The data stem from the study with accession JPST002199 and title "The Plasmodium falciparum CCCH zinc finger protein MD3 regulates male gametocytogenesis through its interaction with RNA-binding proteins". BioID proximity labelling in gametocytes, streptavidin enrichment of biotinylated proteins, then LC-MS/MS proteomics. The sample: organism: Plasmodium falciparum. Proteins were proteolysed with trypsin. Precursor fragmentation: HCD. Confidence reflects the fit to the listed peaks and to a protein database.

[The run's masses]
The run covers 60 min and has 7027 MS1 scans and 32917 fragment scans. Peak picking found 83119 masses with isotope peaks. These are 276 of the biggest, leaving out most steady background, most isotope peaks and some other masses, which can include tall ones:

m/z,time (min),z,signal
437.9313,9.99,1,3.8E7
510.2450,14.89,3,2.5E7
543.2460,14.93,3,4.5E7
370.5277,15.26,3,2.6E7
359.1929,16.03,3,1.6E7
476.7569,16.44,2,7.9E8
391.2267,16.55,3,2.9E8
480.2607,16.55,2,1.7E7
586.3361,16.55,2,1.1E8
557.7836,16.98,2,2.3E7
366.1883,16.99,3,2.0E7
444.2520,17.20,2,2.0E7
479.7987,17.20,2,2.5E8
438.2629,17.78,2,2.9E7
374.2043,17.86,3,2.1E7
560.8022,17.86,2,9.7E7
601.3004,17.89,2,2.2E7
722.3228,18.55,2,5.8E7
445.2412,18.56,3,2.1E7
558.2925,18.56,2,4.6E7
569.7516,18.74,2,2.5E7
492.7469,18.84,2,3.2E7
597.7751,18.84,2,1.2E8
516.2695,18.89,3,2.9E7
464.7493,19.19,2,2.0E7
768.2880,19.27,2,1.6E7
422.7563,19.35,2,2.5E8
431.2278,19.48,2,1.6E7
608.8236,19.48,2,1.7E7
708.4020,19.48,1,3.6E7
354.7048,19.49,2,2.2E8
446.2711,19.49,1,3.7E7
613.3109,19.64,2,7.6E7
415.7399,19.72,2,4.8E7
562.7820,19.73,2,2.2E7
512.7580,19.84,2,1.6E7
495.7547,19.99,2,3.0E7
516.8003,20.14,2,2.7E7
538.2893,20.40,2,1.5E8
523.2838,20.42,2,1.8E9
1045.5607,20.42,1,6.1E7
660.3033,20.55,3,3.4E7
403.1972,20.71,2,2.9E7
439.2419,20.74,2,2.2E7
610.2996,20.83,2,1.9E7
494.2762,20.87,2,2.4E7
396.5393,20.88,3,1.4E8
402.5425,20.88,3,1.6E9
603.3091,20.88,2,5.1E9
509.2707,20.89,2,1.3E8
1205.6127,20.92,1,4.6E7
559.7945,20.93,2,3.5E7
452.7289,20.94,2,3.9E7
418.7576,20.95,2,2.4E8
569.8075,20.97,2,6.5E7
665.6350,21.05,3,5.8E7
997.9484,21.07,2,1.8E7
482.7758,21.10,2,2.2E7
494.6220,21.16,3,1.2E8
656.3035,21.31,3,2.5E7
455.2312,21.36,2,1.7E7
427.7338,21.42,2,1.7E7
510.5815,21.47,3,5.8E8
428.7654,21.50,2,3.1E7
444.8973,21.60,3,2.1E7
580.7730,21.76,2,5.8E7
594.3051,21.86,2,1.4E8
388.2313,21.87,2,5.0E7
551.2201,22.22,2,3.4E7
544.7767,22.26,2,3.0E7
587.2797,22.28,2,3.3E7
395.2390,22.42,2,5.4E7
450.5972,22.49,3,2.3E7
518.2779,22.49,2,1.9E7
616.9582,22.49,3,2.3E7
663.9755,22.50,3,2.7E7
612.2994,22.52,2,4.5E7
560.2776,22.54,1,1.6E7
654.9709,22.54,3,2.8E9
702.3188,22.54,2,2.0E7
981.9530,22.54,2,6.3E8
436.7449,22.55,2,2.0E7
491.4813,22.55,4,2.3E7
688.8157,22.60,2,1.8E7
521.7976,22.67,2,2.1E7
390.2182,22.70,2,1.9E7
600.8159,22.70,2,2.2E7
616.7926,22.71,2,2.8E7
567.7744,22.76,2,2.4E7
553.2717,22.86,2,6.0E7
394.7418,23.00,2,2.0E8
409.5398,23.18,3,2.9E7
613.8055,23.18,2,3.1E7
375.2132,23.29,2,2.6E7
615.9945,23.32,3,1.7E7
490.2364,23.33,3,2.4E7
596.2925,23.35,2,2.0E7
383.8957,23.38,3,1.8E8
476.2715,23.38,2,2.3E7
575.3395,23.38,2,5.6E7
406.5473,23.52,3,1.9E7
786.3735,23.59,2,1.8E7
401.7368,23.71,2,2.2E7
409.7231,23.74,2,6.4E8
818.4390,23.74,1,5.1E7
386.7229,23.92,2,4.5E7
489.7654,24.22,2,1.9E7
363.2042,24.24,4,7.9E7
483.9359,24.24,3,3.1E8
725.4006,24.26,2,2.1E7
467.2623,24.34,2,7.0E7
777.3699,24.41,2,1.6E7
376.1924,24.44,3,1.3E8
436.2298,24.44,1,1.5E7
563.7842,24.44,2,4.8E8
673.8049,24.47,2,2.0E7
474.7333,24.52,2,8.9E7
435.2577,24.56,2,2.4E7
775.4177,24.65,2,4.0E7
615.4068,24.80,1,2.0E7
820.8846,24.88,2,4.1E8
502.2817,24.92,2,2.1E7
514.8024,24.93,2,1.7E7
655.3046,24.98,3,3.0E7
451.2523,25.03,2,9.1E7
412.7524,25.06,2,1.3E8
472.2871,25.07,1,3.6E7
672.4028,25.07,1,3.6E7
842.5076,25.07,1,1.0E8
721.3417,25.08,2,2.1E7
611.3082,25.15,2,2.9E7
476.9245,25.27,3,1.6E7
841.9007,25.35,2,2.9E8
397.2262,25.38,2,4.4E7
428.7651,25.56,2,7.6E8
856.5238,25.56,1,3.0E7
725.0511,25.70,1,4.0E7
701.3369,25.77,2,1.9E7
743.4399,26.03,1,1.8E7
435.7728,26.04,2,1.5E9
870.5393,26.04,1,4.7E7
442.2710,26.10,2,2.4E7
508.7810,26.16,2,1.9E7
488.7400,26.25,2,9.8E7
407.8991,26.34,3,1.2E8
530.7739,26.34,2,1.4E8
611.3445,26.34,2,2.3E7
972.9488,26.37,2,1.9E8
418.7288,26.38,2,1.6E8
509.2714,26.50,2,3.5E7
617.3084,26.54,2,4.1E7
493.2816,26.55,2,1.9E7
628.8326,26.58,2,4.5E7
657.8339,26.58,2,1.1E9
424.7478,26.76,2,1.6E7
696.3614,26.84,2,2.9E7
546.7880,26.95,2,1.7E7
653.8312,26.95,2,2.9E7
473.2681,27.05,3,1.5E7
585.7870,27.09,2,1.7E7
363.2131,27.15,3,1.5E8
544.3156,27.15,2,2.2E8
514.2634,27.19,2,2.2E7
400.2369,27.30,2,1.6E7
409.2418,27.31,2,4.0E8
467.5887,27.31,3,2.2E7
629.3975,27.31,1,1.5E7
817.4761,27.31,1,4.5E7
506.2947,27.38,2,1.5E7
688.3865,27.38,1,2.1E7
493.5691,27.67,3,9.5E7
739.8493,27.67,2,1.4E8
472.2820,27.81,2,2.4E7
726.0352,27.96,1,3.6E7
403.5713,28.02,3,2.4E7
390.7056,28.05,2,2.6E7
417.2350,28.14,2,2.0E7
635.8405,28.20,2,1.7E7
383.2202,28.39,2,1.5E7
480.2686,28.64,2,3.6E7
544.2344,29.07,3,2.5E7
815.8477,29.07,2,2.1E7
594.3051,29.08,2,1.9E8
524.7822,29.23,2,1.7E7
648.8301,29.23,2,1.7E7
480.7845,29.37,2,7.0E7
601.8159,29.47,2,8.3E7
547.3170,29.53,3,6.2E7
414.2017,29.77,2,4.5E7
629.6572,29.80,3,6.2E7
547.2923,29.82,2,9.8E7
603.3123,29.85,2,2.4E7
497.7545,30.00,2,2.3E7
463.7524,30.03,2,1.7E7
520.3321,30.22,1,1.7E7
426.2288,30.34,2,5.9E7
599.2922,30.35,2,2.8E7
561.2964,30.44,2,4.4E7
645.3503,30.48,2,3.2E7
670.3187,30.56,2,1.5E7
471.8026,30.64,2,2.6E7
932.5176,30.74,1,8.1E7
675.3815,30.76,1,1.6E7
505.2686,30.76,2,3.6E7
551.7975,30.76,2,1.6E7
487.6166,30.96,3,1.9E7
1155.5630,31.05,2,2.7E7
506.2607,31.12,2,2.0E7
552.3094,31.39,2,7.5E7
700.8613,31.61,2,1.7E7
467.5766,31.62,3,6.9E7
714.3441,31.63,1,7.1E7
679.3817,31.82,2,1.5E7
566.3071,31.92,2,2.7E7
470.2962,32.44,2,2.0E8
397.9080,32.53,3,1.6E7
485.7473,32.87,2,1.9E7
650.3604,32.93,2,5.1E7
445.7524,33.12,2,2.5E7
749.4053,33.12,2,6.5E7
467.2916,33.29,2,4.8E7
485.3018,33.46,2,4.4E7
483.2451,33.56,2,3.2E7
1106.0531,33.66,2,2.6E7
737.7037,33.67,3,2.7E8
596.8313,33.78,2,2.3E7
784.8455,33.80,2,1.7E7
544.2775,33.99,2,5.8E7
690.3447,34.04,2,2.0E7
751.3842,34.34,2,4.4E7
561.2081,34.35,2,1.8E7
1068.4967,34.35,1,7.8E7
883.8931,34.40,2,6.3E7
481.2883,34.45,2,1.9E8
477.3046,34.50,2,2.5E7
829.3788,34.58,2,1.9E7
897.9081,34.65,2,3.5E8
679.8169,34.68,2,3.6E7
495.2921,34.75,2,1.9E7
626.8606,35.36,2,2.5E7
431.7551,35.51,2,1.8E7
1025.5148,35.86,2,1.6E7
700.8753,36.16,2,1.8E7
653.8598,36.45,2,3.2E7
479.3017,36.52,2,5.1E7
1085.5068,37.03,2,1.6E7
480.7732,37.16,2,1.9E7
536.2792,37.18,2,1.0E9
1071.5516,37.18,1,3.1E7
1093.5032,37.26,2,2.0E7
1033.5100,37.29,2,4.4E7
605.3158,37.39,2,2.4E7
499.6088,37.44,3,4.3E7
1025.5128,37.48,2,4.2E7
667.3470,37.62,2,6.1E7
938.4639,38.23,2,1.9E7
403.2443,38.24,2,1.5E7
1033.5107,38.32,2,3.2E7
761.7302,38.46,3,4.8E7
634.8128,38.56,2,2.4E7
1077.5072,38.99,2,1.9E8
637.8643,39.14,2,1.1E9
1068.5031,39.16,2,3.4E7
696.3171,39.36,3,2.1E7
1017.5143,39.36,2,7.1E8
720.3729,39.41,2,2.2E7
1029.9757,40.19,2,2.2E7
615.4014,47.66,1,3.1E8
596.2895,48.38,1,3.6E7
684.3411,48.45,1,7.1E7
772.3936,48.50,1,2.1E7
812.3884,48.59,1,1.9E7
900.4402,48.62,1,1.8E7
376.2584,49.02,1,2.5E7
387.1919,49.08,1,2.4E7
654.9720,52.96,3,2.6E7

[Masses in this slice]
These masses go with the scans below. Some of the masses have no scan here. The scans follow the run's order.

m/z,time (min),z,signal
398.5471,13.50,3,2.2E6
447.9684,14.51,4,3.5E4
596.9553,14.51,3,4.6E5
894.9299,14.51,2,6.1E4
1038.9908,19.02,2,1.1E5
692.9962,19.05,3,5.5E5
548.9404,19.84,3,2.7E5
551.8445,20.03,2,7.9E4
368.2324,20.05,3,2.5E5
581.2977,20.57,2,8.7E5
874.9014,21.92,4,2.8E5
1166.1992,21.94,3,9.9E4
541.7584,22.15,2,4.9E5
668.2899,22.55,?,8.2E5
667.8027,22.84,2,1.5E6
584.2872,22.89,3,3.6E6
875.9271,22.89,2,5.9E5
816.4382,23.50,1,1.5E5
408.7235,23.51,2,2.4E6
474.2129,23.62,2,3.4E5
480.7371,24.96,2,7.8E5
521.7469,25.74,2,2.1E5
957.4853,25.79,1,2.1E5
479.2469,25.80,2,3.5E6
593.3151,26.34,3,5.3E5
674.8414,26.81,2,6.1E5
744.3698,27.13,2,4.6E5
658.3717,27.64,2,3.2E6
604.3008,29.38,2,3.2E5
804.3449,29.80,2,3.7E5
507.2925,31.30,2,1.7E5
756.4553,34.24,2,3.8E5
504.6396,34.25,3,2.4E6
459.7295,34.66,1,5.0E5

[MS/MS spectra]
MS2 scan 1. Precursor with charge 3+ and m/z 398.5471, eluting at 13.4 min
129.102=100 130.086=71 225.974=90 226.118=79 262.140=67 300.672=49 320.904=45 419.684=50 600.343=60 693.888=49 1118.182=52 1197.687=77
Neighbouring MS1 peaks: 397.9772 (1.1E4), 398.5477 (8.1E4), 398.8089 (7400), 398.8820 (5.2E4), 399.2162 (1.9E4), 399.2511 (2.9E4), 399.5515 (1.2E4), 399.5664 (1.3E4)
Rank 1: KHEQAPQIDK
Estimated probability: 60%
Explained peaks:
129.10 → y1-H2O
130.09 → y1-NH3
262.14 → y2
600.34 → y5
300.67 → y5++

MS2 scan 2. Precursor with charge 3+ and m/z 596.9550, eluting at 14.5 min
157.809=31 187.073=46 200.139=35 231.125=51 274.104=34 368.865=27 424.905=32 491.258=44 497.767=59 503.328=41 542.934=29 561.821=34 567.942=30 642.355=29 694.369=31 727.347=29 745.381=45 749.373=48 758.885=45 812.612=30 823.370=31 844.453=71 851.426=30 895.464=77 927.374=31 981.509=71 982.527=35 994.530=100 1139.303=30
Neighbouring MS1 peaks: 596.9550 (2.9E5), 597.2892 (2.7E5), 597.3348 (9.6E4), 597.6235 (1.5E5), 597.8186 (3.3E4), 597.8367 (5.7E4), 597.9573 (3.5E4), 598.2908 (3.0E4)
Rank 1: SGEEYNKHVEQNNIK
Estimated probability: 90%
Explained peaks:
981.51 → y8
844.45 → y7
749.37 → y12-H2O++
745.38 → y6
491.26 → y8++
274.10 → b3
567.94 → y14+++

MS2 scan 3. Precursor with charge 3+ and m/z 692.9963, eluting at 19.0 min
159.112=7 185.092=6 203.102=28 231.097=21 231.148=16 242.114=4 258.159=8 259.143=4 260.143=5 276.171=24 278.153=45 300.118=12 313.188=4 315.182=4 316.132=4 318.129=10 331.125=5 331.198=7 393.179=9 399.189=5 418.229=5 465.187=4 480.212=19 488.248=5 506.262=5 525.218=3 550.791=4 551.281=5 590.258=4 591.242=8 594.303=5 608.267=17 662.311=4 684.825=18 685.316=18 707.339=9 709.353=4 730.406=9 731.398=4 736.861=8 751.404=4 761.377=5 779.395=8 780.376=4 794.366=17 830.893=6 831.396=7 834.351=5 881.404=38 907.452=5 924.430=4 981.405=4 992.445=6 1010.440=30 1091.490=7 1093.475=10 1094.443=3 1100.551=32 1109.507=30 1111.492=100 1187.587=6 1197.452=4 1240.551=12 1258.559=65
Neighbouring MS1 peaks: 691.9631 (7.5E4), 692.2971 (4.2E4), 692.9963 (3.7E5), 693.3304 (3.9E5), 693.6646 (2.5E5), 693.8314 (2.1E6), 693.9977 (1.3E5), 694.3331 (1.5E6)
Rank 1: TESVTSGPMSPEGSPSKSPSK
Estimated probability: 99%
Explained peaks:
1100.55 → y11
203.10 → a2
231.10 → b2
300.12 → b3-H2O
318.13 → b3
730.41 → y7
736.86 → y15++
831.40 → y17++ isotope
331.20 → y3
1187.59 → y12
830.89 → y17++
418.23 → y4
399.19 → b4-H2O
594.30 → y12++
662.31 → b7
780.38 → y16++
242.11 → SGP internal
316.13 → PMS internal
550.79 → y11++
313.19 → y3-H2O
Apparently also in the isolation window: KFTESSVQSDMK (2+), giving b2 276.17, y2 278.15, y3 393.18, y4 480.21, b4 506.26, y5 608.27, y6 707.34, b7 779.40, y7 794.37, y8 881.40, b8 907.45, y9 1010.44, b10 1109.51, y10 1111.49, b11 1240.55, y11 1258.56

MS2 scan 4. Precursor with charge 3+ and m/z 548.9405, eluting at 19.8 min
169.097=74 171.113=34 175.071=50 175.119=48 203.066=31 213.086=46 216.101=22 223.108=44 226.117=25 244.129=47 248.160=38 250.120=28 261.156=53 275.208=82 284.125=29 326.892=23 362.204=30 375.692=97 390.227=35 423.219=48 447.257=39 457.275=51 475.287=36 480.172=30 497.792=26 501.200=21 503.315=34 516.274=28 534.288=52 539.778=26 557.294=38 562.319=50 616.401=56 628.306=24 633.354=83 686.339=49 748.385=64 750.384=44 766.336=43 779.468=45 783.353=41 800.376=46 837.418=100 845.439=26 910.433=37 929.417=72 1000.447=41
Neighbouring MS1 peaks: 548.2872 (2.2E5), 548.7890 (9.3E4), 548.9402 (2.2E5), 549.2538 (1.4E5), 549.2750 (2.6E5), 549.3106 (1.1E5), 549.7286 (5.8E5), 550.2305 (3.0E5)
Rank 1: KGIEEENPDASLNTK
Estimated probability: 99%
Explained peaks:
633.35 → y6
169.10 → b2-NH3
748.39 → y7
457.28 → y4-H2O
562.32 → y5
686.34 → b6
423.22 → y8++
800.38 → b7
783.35 → b7-NH3
557.29 → b5
248.16 → y2
475.29 → y4
362.20 → y3
284.13 → PDA internal
845.44 → y8

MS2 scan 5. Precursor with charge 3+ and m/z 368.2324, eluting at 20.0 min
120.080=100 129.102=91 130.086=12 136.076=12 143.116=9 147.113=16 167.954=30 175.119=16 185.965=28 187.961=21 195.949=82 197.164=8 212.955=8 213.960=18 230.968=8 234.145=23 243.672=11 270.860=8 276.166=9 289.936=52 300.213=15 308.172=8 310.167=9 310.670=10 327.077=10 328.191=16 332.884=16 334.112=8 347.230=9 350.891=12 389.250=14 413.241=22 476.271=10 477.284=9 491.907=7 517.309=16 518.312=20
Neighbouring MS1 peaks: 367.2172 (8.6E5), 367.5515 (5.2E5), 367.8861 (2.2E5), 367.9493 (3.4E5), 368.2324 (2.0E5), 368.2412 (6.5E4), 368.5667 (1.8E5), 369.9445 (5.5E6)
Rank 1: KKGSIIEISK
Estimated probability: 99%
Explained peaks:
129.10 → b2++
234.15 → y2
147.11 → y1
130.09 → y1-NH3
476.27 → y4
347.23 → y3

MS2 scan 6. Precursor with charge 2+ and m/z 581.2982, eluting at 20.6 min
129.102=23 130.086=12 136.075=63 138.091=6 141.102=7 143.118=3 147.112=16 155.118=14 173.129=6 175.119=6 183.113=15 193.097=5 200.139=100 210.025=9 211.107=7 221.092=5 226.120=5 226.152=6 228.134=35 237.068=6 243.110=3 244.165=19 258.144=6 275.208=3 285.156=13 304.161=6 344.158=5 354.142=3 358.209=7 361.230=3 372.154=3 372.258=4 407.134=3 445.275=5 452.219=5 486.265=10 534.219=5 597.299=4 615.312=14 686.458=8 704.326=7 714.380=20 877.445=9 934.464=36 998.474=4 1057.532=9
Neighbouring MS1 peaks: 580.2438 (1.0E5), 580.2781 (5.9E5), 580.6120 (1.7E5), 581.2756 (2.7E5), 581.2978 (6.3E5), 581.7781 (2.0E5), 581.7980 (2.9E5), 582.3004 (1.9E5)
Rank 1: NLGYVEQNPK
Estimated probability: 99%
Explained peaks:
200.14 → a2
136.08 → imm(Y)
934.46 → y8
228.13 → b2
129.10 → y1-H2O
714.38 → y6
244.17 → y2
147.11 → y1
615.31 → y5
285.16 → b3
130.09 → y1-NH3
486.27 → y4
877.45 → y7
211.11 → b2-NH3
358.21 → y3
221.09 → GY internal
193.10 → GY-CO internal
597.30 → y5-H2O
243.11 → QN internal
354.14 → EQN-H2O internal
372.15 → EQN internal

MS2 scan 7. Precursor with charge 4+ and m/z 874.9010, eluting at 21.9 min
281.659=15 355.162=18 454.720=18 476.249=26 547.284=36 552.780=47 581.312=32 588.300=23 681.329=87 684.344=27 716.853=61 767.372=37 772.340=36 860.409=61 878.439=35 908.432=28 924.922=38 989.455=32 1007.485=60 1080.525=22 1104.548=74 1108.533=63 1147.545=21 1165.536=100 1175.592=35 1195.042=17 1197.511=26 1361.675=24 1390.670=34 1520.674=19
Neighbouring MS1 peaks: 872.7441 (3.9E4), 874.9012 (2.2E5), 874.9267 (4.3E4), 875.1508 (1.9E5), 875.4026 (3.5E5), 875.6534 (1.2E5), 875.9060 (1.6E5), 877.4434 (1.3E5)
Rank 1: (pyro)-QIAERPAEETGPQEEEGETAGEAPVSHHAATER
Estimated probability: 99%
Explained peaks:
1165.54 → b11
681.33 → y13++
1104.55 → y10
1108.53 → b10
716.85 → y14++
860.41 → y17++
1007.49 → b9
552.78 → y10++
924.92 → y18++
767.37 → y15++
547.28 → y5
878.44 → b8
1175.59 → y11
1390.67 → b13
989.46 → y19++
581.31 → b5
908.43 → y8
684.34 → y6
476.25 → y4
1361.68 → y13
588.30 → y11++
1147.55 → b11-H2O
454.72 → y8++
355.16 → PQE internal
1195.04 → y23++

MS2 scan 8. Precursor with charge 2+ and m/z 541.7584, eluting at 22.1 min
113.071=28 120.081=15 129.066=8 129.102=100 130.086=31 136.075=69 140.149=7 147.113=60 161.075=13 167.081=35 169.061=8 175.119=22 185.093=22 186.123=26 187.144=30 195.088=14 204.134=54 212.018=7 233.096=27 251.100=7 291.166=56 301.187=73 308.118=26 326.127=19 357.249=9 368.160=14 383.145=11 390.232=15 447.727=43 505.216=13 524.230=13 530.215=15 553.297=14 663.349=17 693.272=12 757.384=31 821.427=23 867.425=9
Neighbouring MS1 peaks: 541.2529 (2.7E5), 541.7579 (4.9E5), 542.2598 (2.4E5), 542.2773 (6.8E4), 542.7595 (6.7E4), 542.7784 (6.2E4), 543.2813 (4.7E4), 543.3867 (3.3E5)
Rank 1: GMHGFYVSGK
Estimated probability: 99%
Explained peaks:
129.10 → y1-H2O
136.08 → imm(Y)
147.11 → y1
291.17 → y3
204.13 → y2
447.73 → y8++
130.09 → y1-NH3
757.38 → y7
186.12 → y2-H2O
308.12 → b3-H2O
326.13 → b3
120.08 → imm(F)
530.22 → b5
390.23 → y4
195.09 → HG internal
368.16 → GFY internal
553.30 → y5
505.22 → HGFY internal
161.08 → a2
693.27 → b6
383.15 → b4

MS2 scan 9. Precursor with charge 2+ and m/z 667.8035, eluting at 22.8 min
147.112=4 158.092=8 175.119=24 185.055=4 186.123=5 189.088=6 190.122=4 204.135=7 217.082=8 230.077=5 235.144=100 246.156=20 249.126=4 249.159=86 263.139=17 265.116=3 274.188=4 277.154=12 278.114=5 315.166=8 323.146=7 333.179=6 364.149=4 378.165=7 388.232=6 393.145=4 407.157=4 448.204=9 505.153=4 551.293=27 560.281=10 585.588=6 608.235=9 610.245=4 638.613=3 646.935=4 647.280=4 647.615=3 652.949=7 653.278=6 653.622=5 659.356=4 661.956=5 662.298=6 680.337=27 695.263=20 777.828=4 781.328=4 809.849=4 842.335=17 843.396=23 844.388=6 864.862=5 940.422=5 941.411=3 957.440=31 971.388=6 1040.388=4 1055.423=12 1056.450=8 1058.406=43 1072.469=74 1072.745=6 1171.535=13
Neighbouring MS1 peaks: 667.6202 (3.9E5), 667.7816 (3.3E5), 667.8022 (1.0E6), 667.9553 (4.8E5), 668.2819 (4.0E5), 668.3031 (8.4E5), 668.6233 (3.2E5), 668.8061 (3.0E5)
Rank 1: YVDNYEYNVR
Estimated probability: 99%
Explained peaks:
235.14 → a2
1072.47 → y8
957.44 → y7
680.34 → y5
551.29 → y4
175.12 → y1
843.40 → y6
263.14 → b2
1171.54 → y9
158.09 → y1-NH3
378.17 → b3
388.23 → y3
940.42 → y7-NH3
278.11 → NY internal
230.08 → DN internal
407.16 → NYE internal
274.19 → y2
Apparently also in the isolation window: YISEFSC(cam)DEGK (2+), giving y1 147.11, y2 204.14, b2 277.15, y3 333.18, y4 448.20, y5 608.24, y6 695.26, y7 842.34, y9 1058.41

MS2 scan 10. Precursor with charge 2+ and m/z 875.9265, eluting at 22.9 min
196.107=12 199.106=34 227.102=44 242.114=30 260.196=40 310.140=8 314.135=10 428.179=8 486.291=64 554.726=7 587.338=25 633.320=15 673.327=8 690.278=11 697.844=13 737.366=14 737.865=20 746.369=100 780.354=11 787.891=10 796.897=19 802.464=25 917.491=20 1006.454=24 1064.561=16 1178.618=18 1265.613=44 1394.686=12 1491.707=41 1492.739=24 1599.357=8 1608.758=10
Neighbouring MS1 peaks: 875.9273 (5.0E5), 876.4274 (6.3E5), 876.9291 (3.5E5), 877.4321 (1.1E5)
Rank 1: GTTPESNFDSKTPEIK
Estimated probability: 99%
Explained peaks:
746.37 → y13++
486.29 → y4
227.10 → PE internal
260.20 → y2
199.11 → TP internal
242.11 → b3-H2O
802.46 → y7
587.34 → y5
737.87 → y13-NH3++
917.49 → y8
796.90 → y14++
1178.62 → y10
1064.56 → y9
633.32 → y11++
737.37 → y13-H2O++
697.84 → y12++
1394.69 → y12
314.14 → PES internal
787.89 → y14-H2O++
428.18 → PESN internal

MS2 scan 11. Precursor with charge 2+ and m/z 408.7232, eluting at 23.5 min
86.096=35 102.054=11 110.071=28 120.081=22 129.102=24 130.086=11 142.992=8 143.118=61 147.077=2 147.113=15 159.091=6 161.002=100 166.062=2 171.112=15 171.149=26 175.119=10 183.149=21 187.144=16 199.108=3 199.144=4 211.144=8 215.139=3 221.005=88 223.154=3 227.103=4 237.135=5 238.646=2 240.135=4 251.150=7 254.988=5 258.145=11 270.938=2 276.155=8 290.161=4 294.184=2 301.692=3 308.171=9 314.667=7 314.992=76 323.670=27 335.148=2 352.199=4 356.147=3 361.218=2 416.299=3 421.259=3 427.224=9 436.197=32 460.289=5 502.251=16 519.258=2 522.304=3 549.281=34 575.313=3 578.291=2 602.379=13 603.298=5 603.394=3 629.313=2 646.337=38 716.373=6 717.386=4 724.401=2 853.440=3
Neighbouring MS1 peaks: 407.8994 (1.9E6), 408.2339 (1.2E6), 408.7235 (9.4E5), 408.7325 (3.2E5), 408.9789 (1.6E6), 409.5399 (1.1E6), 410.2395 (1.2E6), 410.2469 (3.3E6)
Rank 1: GLPLTC(cam)R
Estimated probability: 95%
Explained peaks:
143.12 → a2
646.34 → y5
86.10 → imm(L/I)
549.28 → y4
436.20 → y3
323.67 → y5++
171.11 → b2
175.12 → y1
314.67 → y5-H2O++
335.15 → y2

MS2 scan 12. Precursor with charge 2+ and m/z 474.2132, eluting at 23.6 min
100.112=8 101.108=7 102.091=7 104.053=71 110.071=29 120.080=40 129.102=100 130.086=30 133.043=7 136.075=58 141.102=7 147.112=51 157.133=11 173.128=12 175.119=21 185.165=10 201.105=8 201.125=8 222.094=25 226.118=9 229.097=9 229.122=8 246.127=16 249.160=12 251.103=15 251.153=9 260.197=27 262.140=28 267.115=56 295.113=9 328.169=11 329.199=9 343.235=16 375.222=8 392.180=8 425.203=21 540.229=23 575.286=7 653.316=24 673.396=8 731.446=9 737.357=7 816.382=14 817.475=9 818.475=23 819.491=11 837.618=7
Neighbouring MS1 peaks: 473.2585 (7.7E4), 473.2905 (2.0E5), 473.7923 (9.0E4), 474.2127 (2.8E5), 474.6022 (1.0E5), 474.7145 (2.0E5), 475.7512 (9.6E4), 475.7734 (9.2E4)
Rank 1: MYIDYDK
Estimated probability: 99%
Explained peaks:
129.10 → y1-H2O
104.05 → imm(M)
136.08 → imm(Y)
267.12 → a2
147.11 → y1
130.09 → y1-NH3
262.14 → y2
653.32 → y5
540.23 → y4
425.20 → y3
816.38 → y6
295.11 → b2
392.18 → YID internal
101.11 → imm(K)

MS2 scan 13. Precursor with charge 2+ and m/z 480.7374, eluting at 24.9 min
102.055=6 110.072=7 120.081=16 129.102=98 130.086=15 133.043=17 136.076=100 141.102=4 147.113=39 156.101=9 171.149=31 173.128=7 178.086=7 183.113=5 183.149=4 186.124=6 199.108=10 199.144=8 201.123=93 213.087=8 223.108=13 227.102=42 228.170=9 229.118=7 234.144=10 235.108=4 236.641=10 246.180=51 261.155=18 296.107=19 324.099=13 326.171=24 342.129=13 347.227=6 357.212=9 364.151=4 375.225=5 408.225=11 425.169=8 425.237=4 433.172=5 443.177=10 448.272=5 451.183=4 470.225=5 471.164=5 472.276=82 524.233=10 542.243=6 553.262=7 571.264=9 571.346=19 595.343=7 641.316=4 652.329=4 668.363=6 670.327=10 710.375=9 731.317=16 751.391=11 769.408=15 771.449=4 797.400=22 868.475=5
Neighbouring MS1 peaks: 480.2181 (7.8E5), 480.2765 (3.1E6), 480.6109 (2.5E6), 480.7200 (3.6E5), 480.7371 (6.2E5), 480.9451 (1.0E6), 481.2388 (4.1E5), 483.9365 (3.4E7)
Rank 1: YSDFTLSK
Estimated probability: 99%
Explained peaks:
136.08 → imm(Y)
129.10 → y1-H2O
147.11 → y1
797.40 → y7
120.08 → imm(F)
130.09 → y1-NH3
223.11 → a2
234.14 → y2
710.38 → y6
595.34 → y5
347.23 → y3
448.27 → y4
364.15 → DFT internal
451.18 → SDFT internal
Apparently also in the isolation window: VVKPDETVVPEVK (3+), giving b2 199.14, y2 246.18, y3 375.23, y4 472.28, y5 571.35, b6 668.36, b7 769.41, b8 868.48

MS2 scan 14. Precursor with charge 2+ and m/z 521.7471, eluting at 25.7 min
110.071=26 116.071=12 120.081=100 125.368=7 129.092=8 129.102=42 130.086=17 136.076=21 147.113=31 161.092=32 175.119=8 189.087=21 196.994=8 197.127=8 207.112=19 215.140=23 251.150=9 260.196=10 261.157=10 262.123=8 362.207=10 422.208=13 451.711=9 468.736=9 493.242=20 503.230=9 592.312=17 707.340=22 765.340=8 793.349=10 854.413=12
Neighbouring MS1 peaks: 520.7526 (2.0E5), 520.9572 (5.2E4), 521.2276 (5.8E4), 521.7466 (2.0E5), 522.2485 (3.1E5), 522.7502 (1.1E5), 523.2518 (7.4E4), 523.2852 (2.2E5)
Rank 1: TSFDVMNTK
Estimated probability: 99%
Explained peaks:
120.08 → imm(F)
129.10 → y1-H2O
161.09 → a2
147.11 → y1
707.34 → y6
189.09 → b2
493.24 → y4
592.31 → y5
130.09 → y1-NH3
854.41 → y7
362.21 → y3

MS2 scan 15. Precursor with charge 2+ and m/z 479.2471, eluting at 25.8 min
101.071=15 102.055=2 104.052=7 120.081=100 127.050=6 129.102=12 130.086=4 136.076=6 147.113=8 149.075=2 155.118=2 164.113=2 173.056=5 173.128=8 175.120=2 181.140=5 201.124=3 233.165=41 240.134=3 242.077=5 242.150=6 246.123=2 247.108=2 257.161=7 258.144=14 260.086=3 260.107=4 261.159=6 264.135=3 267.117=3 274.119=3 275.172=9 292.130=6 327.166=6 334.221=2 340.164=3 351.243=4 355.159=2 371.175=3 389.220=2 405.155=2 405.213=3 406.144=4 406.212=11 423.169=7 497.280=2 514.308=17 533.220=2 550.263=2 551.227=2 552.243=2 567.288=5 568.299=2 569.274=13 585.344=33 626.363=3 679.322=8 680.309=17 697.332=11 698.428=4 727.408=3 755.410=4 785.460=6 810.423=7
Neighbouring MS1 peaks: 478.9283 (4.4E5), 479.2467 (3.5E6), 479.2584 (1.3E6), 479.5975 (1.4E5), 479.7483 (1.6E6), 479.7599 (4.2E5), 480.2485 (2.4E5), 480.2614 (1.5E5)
Rank 1: FLQYMQK
Estimated probability: 99%
Explained peaks:
120.08 → imm(F)
233.17 → a2
680.31 → y5-NH3
101.07 → imm(Q)
258.14 → y2-NH3
569.27 → y4
129.10 → y1-H2O
406.21 → y3
697.33 → y5
275.17 → y2
147.11 → y1
810.42 → y6
104.05 → imm(M)
257.16 → y2-H2O
423.17 → QYM internal
136.08 → imm(Y)
261.16 → b2
292.13 → QY internal
242.15 → LQ internal
260.11 → MQ internal
130.09 → y1-NH3
405.21 → LQY internal
264.14 → QY-CO internal
389.22 → b3
552.24 → y4-NH3
551.23 → QYMQ internal

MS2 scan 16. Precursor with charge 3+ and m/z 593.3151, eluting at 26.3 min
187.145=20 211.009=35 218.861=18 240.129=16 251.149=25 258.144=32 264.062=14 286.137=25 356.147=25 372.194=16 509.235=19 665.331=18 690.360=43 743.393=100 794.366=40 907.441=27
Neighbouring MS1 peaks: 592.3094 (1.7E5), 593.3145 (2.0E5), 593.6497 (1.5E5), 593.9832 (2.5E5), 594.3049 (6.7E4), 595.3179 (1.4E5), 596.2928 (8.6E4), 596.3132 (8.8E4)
Rank 1: DGIIHEEIKPEELQK
Estimated probability: 90%
Explained peaks:
743.39 → y6
690.36 → y11++
794.37 → b7
258.14 → a3
907.44 → b8
356.15 → PEE internal
251.15 → IH internal
286.14 → b3
509.24 → IHEE internal
665.33 → b6
372.19 → y6++

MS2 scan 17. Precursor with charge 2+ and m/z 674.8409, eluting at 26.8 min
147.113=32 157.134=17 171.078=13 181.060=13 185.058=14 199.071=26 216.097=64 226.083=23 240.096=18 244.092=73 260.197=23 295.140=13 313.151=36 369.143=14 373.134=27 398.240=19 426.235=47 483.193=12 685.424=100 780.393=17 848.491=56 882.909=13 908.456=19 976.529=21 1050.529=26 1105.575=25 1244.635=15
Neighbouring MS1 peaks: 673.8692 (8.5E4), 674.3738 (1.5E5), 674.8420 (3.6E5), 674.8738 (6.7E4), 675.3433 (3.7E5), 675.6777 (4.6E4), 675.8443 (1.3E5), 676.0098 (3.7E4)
Rank 1: NEEQYPTNIIK
Estimated probability: 99%
Explained peaks:
685.42 → y6
244.09 → b2
216.10 → a2
848.49 → y7
426.24 → PTNI internal
313.15 → PTN internal
147.11 → y1
373.13 → b3
1105.58 → y9
260.20 → y2
226.08 → b2-H2O
295.14 → PTN-H2O internal

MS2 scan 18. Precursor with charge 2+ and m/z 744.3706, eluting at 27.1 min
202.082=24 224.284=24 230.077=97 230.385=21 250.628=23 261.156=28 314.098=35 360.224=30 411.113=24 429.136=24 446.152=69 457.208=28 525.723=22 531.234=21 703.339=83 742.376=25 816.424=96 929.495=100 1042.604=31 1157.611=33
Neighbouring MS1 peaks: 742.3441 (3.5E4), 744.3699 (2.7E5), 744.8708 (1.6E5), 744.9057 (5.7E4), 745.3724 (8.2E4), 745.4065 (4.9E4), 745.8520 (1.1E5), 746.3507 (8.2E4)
Rank 1: NDTDILINNDVNK
Estimated probability: 99%
Explained peaks:
929.50 → y8
230.08 → b2
816.42 → y7
703.34 → y6
446.15 → b4
314.10 → b3-NH3
1157.61 → y10
360.22 → y3
261.16 → y2
457.21 → INND internal
202.08 → a2

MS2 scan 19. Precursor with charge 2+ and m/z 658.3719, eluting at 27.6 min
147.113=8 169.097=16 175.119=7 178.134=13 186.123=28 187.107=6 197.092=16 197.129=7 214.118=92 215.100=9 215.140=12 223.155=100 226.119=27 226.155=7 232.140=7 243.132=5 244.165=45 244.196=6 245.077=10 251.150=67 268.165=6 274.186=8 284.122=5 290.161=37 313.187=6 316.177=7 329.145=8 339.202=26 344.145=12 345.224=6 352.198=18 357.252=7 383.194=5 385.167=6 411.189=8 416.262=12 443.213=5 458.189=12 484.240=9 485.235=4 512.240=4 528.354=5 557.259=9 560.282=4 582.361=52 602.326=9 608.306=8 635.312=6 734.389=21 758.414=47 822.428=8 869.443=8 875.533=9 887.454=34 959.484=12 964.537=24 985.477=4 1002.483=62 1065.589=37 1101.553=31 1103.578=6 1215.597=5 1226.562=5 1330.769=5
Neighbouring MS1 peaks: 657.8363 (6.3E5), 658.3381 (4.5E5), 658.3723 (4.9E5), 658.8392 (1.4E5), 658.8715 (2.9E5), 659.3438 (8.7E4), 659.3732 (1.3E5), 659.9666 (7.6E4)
Rank 1: no reliable match
Part of the spectrum fits: VNVDEVGGEALGR (2+), giving y1 175.12, b2 214.12, y2 232.14, b3 313.19, y3 345.22, y4 416.26, b5 557.26, y6 602.33, y8 758.41, y9 887.45, y10 1002.48, y11 1101.55, y12 1215.60

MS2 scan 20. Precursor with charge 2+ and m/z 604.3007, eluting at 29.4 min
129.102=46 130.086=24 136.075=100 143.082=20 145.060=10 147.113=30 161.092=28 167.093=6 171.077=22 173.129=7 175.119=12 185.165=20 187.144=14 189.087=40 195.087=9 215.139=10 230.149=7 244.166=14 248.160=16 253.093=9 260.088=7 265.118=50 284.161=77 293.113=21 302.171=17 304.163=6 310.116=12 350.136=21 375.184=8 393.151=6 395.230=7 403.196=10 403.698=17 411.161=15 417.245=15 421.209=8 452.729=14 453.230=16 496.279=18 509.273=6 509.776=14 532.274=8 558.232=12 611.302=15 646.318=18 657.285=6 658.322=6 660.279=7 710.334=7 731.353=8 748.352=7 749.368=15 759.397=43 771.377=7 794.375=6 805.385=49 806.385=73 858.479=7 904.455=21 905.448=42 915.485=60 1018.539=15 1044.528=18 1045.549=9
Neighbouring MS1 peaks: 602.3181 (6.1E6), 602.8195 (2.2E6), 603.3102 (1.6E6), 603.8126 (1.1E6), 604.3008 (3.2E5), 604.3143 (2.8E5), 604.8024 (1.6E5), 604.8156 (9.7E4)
Rank 1: YEGVLNDIER
Estimated probability: 99%
Explained peaks:
136.08 → imm(Y)
915.49 → y8
265.12 → a2
759.40 → y6
293.11 → b2
904.46 → b8
350.14 → b3
646.32 → y5
1044.53 → y9
417.25 → y3
175.12 → y1
532.27 → y4
858.48 → y7
658.32 → b6-H2O
304.16 → y2
Apparently also in the isolation window: STLVGHDTFTK (2+), giving y1 147.11, b2 189.09, y2 248.16, b3 302.17, y3 395.23, y4 496.28, y5 611.30, y7 805.39

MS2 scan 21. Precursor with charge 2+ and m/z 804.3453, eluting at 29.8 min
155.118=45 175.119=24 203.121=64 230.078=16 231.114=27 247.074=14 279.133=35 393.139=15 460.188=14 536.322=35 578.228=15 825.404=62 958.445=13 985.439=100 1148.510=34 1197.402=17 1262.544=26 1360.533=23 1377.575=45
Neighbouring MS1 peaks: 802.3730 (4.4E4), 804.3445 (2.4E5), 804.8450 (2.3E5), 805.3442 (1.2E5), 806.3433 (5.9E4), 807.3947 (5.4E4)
Rank 1: VMDNYC(cam)SSDFTIR
Estimated probability: 99%
Explained peaks:
985.44 → y8
203.12 → a2
825.40 → y7
1377.58 → y11
536.32 → y4
1148.51 → y9
231.11 → b2
1262.54 → y10
175.12 → y1
1360.53 → y11-NH3
230.08 → DN internal
393.14 → DNY internal
247.07 → MD internal
460.19 → b4

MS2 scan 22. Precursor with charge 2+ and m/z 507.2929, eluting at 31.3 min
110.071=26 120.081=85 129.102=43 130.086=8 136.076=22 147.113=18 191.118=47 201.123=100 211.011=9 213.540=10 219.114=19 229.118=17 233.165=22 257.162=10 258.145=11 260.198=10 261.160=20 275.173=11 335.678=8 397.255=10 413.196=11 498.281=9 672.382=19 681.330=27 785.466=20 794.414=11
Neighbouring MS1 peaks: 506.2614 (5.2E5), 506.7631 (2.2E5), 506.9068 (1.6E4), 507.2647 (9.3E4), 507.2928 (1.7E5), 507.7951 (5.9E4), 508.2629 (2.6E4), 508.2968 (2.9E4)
Rank 1: DILFQHLK
Estimated probability: 99%
Explained peaks:
201.12 → a2
120.08 → imm(F)
129.10 → y1-H2O
110.07 → imm(H)
233.17 → LF-CO internal
261.16 → LF internal
785.47 → y6
672.38 → y5
147.11 → y1
229.12 → b2
397.26 → y3
260.20 → y2
498.28 → prec-H2O++
130.09 → y1-NH3

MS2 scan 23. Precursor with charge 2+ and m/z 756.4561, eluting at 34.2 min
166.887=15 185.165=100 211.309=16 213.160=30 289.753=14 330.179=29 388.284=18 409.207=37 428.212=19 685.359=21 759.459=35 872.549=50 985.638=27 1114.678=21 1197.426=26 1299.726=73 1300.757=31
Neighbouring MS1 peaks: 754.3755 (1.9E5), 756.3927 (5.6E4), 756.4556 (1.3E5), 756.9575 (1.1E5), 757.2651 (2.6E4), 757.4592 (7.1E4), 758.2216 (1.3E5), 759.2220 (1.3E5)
Rank 1: VIGQEIIIEEIKK
Estimated probability: 90%
Explained peaks:
185.17 → a2
872.55 → y7
759.46 → y6
213.16 → b2
985.64 → y8
1114.68 → y9
428.21 → IGQE internal

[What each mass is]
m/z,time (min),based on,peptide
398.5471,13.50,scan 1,KHEQAPQIDK (uncertain)
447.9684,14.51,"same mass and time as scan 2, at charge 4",SGEEYNKHVEQNNIK
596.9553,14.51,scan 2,SGEEYNKHVEQNNIK
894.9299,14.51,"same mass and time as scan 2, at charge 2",SGEEYNKHVEQNNIK
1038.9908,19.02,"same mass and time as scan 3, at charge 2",TESVTSGPMSPEGSPSKSPSK
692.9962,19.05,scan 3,TESVTSGPMSPEGSPSKSPSK
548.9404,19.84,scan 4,KGIEEENPDASLNTK
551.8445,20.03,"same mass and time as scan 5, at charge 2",KKGSIIEISK
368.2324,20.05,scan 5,KKGSIIEISK
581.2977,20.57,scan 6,NLGYVEQNPK
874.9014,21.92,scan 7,(pyro)-QIAERPAEETGPQEEEGETAGEAPVSHHAATER
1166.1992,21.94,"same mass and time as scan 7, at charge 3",(pyro)-QIAERPAEETGPQEEEGETAGEAPVSHHAATER
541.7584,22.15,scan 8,GMHGFYVSGK
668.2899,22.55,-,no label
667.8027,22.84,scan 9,YVDNYEYNVR
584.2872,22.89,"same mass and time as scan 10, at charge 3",GTTPESNFDSKTPEIK
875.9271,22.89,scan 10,GTTPESNFDSKTPEIK
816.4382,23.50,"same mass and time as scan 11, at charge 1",GLPLTC(cam)R
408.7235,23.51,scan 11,GLPLTC(cam)R
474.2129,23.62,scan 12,MYIDYDK
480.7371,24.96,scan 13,YSDFTLSK
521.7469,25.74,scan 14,TSFDVMNTK
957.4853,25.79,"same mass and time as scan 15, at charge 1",FLQYMQK
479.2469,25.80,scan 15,FLQYMQK
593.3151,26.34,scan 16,DGIIHEEIKPEELQK
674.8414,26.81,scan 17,NEEQYPTNIIK
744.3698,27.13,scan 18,NDTDILINNDVNK
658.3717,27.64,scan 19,no label
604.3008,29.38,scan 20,YEGVLNDIER
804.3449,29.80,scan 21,VMDNYC(cam)SSDFTIR
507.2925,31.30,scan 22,DILFQHLK
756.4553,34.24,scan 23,VIGQEIIIEEIKK
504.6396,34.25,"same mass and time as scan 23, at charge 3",VIGQEIIIEEIKK
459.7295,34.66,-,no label